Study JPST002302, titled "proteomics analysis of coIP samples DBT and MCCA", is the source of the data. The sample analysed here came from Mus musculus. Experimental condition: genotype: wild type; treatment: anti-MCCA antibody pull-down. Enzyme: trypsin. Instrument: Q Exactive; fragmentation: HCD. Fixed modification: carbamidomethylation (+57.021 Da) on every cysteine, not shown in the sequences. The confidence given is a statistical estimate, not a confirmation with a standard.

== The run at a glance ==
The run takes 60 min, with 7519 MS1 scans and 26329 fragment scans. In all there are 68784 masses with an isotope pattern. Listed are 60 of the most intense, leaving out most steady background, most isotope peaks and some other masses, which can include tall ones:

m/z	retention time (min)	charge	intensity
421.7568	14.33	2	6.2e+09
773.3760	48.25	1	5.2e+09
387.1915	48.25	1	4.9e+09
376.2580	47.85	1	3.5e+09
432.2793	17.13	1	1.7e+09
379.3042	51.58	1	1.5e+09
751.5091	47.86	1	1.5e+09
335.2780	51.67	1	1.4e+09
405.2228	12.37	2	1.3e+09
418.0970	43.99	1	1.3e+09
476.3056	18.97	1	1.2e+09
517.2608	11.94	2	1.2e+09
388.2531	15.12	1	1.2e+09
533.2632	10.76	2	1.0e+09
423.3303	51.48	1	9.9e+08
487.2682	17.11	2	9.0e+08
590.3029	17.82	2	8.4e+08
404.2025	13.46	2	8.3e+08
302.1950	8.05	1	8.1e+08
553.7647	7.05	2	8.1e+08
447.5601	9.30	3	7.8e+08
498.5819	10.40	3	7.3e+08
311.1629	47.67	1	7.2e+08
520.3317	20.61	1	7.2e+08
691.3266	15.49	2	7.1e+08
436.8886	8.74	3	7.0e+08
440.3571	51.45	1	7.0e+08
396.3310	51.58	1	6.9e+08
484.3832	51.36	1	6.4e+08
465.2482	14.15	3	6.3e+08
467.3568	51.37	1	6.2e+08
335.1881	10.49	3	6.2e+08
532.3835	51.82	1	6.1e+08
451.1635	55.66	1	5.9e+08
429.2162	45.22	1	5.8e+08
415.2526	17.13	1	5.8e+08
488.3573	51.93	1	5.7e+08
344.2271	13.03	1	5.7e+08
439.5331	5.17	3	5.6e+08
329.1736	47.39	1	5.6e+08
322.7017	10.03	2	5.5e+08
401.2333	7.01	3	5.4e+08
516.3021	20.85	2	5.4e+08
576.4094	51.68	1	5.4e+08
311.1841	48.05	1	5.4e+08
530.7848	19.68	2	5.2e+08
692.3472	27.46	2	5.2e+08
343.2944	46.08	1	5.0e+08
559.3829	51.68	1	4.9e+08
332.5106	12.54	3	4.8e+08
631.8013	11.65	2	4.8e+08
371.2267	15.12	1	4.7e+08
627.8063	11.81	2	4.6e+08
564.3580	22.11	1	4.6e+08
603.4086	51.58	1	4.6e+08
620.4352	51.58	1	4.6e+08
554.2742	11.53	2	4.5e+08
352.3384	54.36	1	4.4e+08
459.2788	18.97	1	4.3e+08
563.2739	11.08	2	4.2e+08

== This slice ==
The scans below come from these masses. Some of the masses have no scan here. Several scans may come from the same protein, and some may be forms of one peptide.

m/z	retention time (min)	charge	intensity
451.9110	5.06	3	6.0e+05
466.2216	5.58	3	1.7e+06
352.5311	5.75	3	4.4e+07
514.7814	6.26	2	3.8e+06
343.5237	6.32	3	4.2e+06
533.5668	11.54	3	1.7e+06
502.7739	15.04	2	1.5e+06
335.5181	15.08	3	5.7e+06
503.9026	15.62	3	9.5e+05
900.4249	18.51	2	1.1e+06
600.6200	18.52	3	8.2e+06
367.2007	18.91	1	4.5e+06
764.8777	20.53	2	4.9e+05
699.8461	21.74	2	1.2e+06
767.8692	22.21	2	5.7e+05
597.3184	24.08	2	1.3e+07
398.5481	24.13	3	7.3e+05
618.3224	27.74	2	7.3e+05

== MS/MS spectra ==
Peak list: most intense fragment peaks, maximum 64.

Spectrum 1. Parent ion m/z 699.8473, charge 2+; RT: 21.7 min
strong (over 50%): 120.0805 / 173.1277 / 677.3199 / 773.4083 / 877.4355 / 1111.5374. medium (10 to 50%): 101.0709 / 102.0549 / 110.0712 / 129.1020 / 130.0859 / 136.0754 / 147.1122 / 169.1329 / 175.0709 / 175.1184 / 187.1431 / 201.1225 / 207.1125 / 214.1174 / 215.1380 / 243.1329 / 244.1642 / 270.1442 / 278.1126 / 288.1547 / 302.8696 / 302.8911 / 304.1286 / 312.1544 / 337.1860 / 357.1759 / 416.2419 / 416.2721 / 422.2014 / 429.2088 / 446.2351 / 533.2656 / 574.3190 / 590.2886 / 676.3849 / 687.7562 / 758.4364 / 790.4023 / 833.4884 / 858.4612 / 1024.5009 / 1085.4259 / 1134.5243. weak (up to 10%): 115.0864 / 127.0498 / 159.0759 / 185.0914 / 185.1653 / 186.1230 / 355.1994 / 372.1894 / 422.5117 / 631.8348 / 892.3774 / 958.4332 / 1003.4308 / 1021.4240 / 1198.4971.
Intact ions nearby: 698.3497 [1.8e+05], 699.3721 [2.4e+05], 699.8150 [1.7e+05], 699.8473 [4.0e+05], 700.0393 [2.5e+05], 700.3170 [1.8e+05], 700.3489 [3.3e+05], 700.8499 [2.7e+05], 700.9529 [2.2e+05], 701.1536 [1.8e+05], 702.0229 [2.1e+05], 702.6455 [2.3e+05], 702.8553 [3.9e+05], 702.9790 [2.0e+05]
Possible peptides:
1. SSLSFSLSGSPSSR (prob. 99%)
Ions assigned: 120.0805 is imm F; 175.0709 is b2; 175.1184 is y1; 270.1442 is b3-18; 288.1547 is b3; 357.1759 is b4-18; 429.2088 is y4-17; 446.2351 is y4; 533.2656 is y5; 590.2886 is y6; 677.3199 is y7; 790.4023 is y8; 877.4355 is y9; 1024.5009 is y10; 1111.5374 is y11

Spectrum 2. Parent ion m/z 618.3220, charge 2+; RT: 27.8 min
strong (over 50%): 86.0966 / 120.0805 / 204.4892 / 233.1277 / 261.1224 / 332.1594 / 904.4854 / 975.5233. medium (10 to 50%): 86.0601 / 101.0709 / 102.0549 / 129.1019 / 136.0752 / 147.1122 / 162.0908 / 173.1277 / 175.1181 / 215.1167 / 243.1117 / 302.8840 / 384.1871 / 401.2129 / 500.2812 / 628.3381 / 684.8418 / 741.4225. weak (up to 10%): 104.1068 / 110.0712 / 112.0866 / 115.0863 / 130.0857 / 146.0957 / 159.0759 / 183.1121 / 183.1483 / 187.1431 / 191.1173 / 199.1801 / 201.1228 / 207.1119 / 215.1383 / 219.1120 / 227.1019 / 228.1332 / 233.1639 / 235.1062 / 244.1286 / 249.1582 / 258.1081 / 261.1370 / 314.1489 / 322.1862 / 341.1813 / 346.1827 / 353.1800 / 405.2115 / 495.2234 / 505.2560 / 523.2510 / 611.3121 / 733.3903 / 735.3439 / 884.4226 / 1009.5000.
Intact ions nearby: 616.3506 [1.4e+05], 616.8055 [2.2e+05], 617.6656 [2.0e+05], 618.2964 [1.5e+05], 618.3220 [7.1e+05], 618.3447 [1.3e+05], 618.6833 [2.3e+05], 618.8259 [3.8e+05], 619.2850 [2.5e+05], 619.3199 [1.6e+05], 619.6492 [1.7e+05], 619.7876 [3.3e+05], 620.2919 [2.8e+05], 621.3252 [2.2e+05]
Possible peptides:
1. (ac)-AFAYLQVPER (prob. 80%)
2. something else (prob. 20%)
Ions assigned: 86.0601 is a1; 86.0966 is imm L/I; 101.0709 is imm Q; 102.0549 is imm E; 112.0866 is imm R-17; 120.0805 is imm F; 136.0752 is imm Y; 175.1181 is y1; 191.1173 is int. FA-28; 207.1119 is int. AY-28; 219.1120 is int. FA; 227.1019 is int. PE; 228.1332 is int. QV; 233.1277 is a2; 235.1062 is int. AY; 243.1117 is b2-18; 261.1224 is b2; 314.1489 is b3-18; 332.1594 is b3; 384.1871 is y3-17; 401.2129 is y3; 405.2115 is int. YLQ; 495.2234 is b4; 500.2812 is y4; 611.3121 is y5-17; 628.3381 is y5; 741.4225 is y6; 904.4854 is y7; 975.5233 is y8

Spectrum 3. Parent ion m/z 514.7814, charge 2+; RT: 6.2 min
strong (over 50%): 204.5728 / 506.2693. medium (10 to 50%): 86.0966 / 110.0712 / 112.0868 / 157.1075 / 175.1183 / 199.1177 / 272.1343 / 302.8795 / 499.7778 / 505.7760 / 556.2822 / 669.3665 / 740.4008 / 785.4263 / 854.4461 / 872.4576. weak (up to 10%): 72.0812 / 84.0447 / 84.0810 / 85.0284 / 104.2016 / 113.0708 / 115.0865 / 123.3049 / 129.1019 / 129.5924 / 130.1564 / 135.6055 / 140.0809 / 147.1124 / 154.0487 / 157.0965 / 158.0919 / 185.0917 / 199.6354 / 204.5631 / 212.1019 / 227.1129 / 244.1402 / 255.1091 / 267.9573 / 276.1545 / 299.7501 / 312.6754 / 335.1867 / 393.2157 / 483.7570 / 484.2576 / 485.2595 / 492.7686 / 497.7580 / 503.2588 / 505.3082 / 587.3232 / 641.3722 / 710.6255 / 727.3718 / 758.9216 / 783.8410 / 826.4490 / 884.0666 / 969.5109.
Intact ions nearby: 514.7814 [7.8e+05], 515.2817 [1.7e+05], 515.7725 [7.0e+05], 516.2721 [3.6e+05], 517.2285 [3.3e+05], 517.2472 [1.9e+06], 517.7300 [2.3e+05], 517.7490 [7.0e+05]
Possible peptides:
1. RSPTNLANR (prob. 99%)
Ions assigned: 86.0966 is imm L/I; 112.0868 is imm R-17; 157.0965 is int. SP-28; 157.1075 is y1-18; 158.0919 is y1-17; 175.1183 is y1; 185.0917 is int. SP; 227.1129 is b2-17; 244.1402 is b2; 272.1343 is y2-17; 335.1867 is b6(2+); 393.2157 is y7(2+); 505.7760 is prec-18(2+); 506.2693 is prec-17(2+); 556.2822 is b5; 587.3232 is y5; 641.3722 is a6; 669.3665 is b6; 740.4008 is b7; 785.4263 is y7; 826.4490 is a8; 854.4461 is b8; 872.4576 is y8

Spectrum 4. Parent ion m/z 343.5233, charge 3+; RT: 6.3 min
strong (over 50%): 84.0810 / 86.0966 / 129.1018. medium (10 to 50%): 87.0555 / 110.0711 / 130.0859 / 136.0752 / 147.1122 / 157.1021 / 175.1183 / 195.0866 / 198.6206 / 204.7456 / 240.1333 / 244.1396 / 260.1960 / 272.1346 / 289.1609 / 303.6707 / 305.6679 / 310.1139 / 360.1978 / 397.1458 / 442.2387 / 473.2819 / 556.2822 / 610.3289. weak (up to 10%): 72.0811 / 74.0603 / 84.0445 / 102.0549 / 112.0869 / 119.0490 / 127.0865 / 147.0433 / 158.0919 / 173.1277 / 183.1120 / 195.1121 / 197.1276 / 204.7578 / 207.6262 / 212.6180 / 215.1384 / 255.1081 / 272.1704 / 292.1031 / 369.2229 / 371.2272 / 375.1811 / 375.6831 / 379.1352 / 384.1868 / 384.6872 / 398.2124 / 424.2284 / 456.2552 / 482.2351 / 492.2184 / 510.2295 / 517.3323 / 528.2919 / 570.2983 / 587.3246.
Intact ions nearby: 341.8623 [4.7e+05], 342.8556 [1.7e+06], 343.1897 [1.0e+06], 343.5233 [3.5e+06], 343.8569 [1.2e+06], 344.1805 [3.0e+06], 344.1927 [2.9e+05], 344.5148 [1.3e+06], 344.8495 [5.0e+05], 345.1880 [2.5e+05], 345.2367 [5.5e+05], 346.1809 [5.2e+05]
Same neutral mass as scan 3, at another charge and at about the same time. Recurring here: that scan's b2, b5, y1 and y5.
Possible peptides:
1. RSPTNLANR (prob. 99%)
Ions assigned: 74.0603 is imm T; 86.0966 is imm L/I; 87.0555 is imm N; 112.0869 is imm R-17; 158.0919 is y1-17; 175.1183 is y1; 212.6180 is b4-18(2+); 244.1396 is b2; 272.1346 is y2-17; 289.1609 is y2; 360.1978 is y3; 424.2284 is b4-18; 442.2387 is b4; 456.2552 is y4-17; 473.2819 is y4; 556.2822 is b5; 570.2983 is y5-17; 587.3246 is y5
Likely also present: HGDSLKEIK/3 at m/z 342.86, with 147.1122 is y1; 195.0866 is b2; 260.1960 is y2; 310.1139 is b3; 397.1458 is b4; 510.2295 is b5; 517.3323 is y4

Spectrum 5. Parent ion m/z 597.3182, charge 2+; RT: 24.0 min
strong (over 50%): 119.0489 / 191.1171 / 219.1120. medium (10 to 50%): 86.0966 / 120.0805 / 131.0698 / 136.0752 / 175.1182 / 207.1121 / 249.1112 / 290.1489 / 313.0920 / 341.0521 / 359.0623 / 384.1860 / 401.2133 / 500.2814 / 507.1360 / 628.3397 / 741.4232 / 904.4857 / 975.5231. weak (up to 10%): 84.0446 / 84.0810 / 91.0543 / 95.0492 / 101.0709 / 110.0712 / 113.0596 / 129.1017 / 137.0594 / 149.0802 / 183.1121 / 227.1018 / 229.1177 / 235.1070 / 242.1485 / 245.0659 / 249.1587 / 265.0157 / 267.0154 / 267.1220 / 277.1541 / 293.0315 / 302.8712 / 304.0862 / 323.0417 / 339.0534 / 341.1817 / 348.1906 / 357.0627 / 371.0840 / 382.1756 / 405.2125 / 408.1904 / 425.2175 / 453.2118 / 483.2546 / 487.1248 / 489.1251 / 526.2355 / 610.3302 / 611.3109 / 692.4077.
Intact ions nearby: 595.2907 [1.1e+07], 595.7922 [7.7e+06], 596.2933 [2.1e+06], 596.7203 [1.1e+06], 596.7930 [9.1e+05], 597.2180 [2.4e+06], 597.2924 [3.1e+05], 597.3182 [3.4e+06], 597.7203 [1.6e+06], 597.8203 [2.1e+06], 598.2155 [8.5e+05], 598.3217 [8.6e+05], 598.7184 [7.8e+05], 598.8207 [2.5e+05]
Possible peptides:
1. AFAYLQVPER (prob. 99%)
Ions assigned: 84.0446 is imm E-18; 86.0966 is imm L/I; 101.0709 is imm Q; 120.0805 is imm F; 136.0752 is imm Y; 175.1182 is y1; 191.1171 is a2; 207.1121 is int. AY-28; 219.1120 is b2; 227.1018 is int. PE; 235.1070 is int. AY; 242.1485 is int. LQ; 249.1587 is int. YL-28; 277.1541 is int. YL; 290.1489 is b3; 348.1906 is int. AYL; 382.1756 is int. FAY; 384.1860 is y3-17; 401.2133 is y3; 405.2125 is int. YLQ; 425.2175 is a4; 453.2118 is b4; 483.2546 is y4-17; 500.2814 is y4; 610.3302 is y5-18; 611.3109 is y5-17; 628.3397 is y5; 741.4232 is y6; 904.4857 is y7; 975.5231 is y8

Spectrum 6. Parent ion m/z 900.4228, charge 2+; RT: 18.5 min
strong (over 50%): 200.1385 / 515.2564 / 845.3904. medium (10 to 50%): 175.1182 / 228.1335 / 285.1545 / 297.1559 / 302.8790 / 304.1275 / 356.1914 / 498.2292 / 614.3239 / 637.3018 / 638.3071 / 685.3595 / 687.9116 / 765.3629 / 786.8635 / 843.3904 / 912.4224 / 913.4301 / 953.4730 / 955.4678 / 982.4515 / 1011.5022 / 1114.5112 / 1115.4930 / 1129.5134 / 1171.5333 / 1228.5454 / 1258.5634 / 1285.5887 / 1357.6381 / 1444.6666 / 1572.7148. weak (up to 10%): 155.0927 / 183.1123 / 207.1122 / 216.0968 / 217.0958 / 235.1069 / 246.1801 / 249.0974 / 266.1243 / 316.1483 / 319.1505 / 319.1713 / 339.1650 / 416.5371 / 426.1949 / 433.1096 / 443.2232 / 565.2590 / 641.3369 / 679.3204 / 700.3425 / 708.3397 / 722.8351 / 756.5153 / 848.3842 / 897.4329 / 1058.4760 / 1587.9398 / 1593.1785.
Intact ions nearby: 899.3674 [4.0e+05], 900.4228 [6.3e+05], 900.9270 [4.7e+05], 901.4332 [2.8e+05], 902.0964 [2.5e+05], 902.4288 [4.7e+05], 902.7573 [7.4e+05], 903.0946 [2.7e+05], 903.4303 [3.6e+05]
Possible peptides:
1. NIGASVEFHCAVPNER (prob. 99%)
Ions assigned: 175.1182 is y1; 200.1385 is a2; 216.0968 is int. GAS; 228.1335 is b2; 285.1545 is b3; 316.1483 is int. SVE; 339.1650 is b4-17; 356.1914 is b4; 426.1949 is b5-17; 443.2232 is b5; 498.2292 is y4-17; 515.2564 is y4; 565.2590 is y9(2+); 614.3239 is y5; 679.3204 is y11(2+); 685.3595 is y6; 722.8351 is y12(2+); 786.8635 is y14(2+); 843.3904 is y15(2+); 845.3904 is y7; 955.4678 is b9; 982.4515 is y8; 1115.4930 is b10; 1129.5134 is y9; 1258.5634 is y10; 1285.5887 is b12; 1357.6381 is y11; 1444.6666 is y12; 1572.7148 is y14

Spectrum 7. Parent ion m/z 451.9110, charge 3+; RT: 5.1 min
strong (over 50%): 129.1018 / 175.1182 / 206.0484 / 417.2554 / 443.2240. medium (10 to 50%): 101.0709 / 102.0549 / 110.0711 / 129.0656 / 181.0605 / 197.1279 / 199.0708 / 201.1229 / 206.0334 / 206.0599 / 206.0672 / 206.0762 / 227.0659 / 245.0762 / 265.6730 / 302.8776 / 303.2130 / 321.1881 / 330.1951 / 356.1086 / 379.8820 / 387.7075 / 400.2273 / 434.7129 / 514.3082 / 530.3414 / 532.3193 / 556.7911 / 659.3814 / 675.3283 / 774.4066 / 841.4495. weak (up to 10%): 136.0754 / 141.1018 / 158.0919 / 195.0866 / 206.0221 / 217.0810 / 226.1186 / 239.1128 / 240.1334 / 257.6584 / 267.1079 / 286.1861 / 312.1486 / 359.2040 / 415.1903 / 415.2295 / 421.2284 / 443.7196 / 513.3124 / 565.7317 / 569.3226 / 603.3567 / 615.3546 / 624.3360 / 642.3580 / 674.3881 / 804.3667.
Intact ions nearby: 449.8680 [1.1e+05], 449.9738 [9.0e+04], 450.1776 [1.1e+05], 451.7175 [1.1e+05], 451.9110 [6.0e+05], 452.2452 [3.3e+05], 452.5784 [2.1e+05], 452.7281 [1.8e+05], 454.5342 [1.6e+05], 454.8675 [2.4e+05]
Possible peptides:
1. AGSPAKPETPNKR with an M+1 precursor (prob. 90%)
Ions assigned: 101.0709 is a2; 102.0549 is imm E; 129.0656 is b2; 158.0919 is y1-17; 175.1182 is y1; 257.6584 is y4(2+); 286.1861 is y2-17; 303.2130 is y2; 379.8820 is y10(3+); 400.2273 is y3-17; 417.2554 is y3; 421.2284 is y7(2+); 514.3082 is y4; 569.3226 is y10(2+); 615.3546 is y5; 624.3360 is int. PAKPET; 841.4495 is y7

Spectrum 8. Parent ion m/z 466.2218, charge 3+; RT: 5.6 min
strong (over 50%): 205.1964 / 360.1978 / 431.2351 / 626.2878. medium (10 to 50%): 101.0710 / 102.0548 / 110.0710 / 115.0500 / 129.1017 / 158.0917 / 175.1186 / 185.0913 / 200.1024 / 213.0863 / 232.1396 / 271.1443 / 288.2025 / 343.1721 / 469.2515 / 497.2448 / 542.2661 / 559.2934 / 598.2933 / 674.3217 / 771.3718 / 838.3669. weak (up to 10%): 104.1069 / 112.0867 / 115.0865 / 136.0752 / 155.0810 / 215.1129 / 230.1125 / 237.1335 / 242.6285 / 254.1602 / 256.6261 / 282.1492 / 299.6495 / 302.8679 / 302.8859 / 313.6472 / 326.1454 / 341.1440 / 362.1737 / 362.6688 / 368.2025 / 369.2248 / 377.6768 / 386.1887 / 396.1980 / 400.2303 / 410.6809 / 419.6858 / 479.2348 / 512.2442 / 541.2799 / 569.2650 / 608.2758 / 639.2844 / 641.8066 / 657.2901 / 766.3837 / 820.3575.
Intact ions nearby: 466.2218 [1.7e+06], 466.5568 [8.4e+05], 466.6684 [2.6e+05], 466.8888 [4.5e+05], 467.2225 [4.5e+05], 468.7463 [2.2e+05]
Possible peptides:
1. GGPREEPDQAQGR (prob. 99%)
Ions assigned: 101.0710 is imm Q; 102.0548 is imm E; 112.0867 is imm R-17; 115.0500 is b2; 155.0810 is int. GP; 158.0917 is y1-17; 175.1186 is y1; 185.0913 is int. PD-28; 200.1024 is int. QA; 213.0863 is int. PD; 215.1129 is y2-17; 232.1396 is y2; 254.1602 is int. PR; 313.6472 is b6(2+); 341.1440 is int. PDQ; 343.1721 is y3-17; 360.1978 is y3; 362.1737 is b7(2+); 368.2025 is b4; 377.6768 is y7-17(2+); 386.1887 is y7(2+); 410.6809 is b8-18(2+); 419.6858 is b8(2+); 431.2351 is y4; 469.2515 is a5; 479.2348 is b5-18; 497.2448 is b5; 512.2442 is int. PREE; 542.2661 is y5-17; 559.2934 is y5; 598.2933 is a6; 608.2758 is b6-18; 626.2878 is b6; 641.8066 is y11(2+); 657.2901 is y6-17; 674.3217 is y6; 771.3718 is y7; 820.3575 is b8-18; 838.3669 is b8

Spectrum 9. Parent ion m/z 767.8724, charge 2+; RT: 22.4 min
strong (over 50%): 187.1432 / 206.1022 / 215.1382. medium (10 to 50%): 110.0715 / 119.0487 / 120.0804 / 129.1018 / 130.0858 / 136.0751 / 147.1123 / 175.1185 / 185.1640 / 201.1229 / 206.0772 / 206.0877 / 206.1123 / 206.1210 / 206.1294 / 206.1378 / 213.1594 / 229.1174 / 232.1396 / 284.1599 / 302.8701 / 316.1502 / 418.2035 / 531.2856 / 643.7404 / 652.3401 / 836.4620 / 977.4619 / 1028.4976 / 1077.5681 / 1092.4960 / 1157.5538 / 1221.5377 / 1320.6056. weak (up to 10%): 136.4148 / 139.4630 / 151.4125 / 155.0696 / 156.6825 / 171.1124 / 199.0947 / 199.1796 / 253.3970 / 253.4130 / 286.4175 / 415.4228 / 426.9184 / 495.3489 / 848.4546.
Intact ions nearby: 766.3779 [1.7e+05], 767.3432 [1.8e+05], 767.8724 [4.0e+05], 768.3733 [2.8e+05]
Possible peptides:
1. TLVEN(deam)GEM(ox)ILADGR (prob. 99%)
Ions assigned: 175.1185 is y1; 187.1432 is a2; 215.1382 is b2; 232.1396 is y2; 418.2035 is y4; 531.2856 is y5; 977.4619 is y9; 1028.4976 is y10-64; 1092.4960 is y10; 1221.5377 is y11; 1320.6056 is y12

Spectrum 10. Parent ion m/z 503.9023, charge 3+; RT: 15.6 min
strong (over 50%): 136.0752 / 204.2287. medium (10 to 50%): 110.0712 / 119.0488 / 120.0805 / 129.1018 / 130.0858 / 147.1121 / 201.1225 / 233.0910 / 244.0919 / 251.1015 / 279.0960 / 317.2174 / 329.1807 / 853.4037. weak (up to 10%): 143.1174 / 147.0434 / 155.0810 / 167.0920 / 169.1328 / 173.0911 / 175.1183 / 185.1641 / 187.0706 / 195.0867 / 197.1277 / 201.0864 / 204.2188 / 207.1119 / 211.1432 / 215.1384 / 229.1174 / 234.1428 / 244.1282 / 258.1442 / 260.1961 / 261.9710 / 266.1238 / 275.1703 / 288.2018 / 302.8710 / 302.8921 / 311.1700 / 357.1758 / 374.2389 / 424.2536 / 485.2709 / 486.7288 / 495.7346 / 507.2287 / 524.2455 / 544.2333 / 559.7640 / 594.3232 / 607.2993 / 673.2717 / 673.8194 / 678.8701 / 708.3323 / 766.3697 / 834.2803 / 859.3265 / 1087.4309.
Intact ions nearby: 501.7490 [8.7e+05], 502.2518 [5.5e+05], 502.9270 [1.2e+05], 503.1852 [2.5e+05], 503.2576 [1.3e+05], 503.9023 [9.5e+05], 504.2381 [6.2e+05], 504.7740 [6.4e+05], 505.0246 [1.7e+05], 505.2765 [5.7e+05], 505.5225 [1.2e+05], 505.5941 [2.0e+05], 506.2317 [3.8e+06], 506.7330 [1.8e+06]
Possible peptides:
1. YDIAGHSGDGYNIK (prob. 99%)
Ions assigned: 110.0712 is imm H; 129.1018 is y1-18; 130.0858 is y1-17; 136.0752 is imm Y; 147.1121 is y1; 167.0920 is int. GH-28; 195.0867 is int. GH; 201.1225 is int. DI-28; 229.1174 is int. DI; 251.1015 is a2; 260.1961 is y2; 266.1238 is int. AGH; 279.0960 is b2; 357.1758 is int. DIAG; 374.2389 is y3; 486.7288 is y9-18(2+); 495.7346 is y9(2+); 524.2455 is y10(2+); 559.7640 is y11(2+); 594.3232 is y5; 607.2993 is y12-18(2+); 673.8194 is y13(2+); 766.3697 is y7; 853.4037 is y8

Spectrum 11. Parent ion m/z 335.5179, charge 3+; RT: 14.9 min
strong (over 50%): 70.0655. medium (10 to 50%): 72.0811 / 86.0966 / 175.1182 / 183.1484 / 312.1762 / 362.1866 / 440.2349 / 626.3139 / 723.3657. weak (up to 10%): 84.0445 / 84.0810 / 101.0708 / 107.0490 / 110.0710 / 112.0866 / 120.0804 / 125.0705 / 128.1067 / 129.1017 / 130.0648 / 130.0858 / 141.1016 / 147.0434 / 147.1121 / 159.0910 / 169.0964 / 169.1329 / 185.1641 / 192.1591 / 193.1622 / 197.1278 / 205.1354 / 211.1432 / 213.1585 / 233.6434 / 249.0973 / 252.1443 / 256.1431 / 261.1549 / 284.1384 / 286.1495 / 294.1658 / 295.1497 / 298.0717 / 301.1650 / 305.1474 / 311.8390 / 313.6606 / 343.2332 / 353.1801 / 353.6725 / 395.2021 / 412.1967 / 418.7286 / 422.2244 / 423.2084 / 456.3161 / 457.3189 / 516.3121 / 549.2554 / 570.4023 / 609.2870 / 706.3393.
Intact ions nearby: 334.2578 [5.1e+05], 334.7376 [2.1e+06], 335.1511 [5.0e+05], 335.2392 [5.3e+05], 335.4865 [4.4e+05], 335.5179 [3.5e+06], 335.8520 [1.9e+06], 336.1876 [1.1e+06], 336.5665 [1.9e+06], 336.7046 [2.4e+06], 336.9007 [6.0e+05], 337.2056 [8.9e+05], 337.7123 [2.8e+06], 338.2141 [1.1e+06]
Possible peptides:
1. APLPWQHR (prob. 99%)
Ions assigned: 70.0655 is imm P; 84.0445 is imm Q-17; 86.0966 is imm L/I; 101.0708 is imm Q; 110.0710 is imm H; 112.0866 is imm R-17; 141.1016 is a2; 159.0910 is imm W; 169.0964 is b2; 175.1182 is y1; 183.1484 is int. PL-28; 211.1432 is int. PL; 256.1431 is int. PW-28; 284.1384 is int. PW; 294.1658 is y2-18; 295.1497 is y2-17; 305.1474 is y4-17(2+); 311.8390 is y7(3+); 312.1762 is y2; 313.6606 is y4(2+); 353.6725 is y5-17(2+); 362.1866 is y5(2+); 412.1967 is int. PWQ; 418.7286 is y6(2+); 422.2244 is y3-18; 423.2084 is y3-17; 440.2349 is y3; 549.2554 is int. PWQH; 609.2870 is y4-17; 626.3139 is y4; 706.3393 is y5-17; 723.3657 is y5

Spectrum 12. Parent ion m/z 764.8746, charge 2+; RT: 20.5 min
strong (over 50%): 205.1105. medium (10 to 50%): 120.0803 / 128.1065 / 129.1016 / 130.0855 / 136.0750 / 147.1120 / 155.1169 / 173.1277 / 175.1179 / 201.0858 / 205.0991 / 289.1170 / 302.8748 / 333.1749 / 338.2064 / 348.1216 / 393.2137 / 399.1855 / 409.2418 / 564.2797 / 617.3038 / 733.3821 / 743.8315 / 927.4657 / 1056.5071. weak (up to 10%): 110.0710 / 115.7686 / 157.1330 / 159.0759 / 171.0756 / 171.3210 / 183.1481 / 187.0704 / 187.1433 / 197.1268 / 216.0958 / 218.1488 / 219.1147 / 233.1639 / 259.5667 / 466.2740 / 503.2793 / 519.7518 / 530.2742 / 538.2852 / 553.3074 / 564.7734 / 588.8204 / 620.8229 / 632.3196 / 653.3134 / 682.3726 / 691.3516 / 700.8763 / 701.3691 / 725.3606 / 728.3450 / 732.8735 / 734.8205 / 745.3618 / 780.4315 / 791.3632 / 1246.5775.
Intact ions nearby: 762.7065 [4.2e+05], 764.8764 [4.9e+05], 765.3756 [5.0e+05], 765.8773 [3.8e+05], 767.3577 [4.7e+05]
Possible peptides:
1. (pyro)-QLLAEM(ox)VQSHM(ox)VK (prob. 99%)
Ions assigned: 110.0710 is imm H; 129.1016 is y1-18; 130.0855 is y1-17; 147.1120 is y1; 197.1268 is a2; 338.2064 is b3; 348.1216 is int. AEM(ox); 393.2137 is y3; 409.2418 is b4; 466.2740 is y4-64; 530.2742 is y4; 538.2852 is b5; 553.3074 is y5-64; 617.3038 is y5; 732.8735 is prec-64(2+); 745.3618 is y6; 780.4315 is y7-64; 927.4657 is y8-64; 1056.5071 is y9-64

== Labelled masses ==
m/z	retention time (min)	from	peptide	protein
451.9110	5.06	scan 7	AGSPAKPETPNKR with an M+1 precursor	Myo18a
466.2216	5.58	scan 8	GGPREEPDQAQGR	Myo18a
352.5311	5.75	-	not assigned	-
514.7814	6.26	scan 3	RSPTNLANR	Hspg2
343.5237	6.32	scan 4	RSPTNLANR	Hspg2
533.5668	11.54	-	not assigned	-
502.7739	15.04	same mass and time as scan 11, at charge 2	APLPWQHR	Hspg2
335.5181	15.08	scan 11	APLPWQHR	Hspg2
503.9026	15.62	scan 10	YDIAGHSGDGYNIK	Vwa8
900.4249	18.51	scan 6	NIGASVEFHCAVPNER	Hspg2
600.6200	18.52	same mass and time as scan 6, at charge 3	NIGASVEFHCAVPNER	Hspg2
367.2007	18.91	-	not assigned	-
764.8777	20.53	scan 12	(pyro)-QLLAEM(ox)VQSHM(ox)VK	Vwa8
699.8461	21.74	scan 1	SSLSFSLSGSPSSR	Myo18a
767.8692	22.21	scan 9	TLVEN(deam)GEM(ox)ILADGR	Vwa8
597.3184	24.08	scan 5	AFAYLQVPER	Hspg2
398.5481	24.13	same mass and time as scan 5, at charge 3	AFAYLQVPER	Hspg2
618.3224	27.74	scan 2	(ac)-AFAYLQVPER (uncertain)	Hspg2, if the peptide is right

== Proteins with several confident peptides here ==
- Scans 1, 7 and 8: 3 peptides of Unconventional myosin-XVIIIa (Myo18a, A0A4Y5WWJ7). These scans cover residues 221-233, 2039-2051 and 2109-2122 of its 2409 residues.
- Scans 3, 4, 5, 6 and 11: 4 peptides of Basement membrane-specific heparan sulfate proteoglycan core protein (Hspg2, Q05793). These scans cover residues 2571-2578, 2733-2748, 2973-2982 and 3029-3037 of its 3707 residues. Scan 2 may belong here too.
- Scans 9, 10 and 12: 3 peptides of von Willebrand factor A domain-containing protein 8 (Vwa8, Q8CC88). These scans cover residues 428-440, 861-874 and 1758-1771 of its 1905 residues.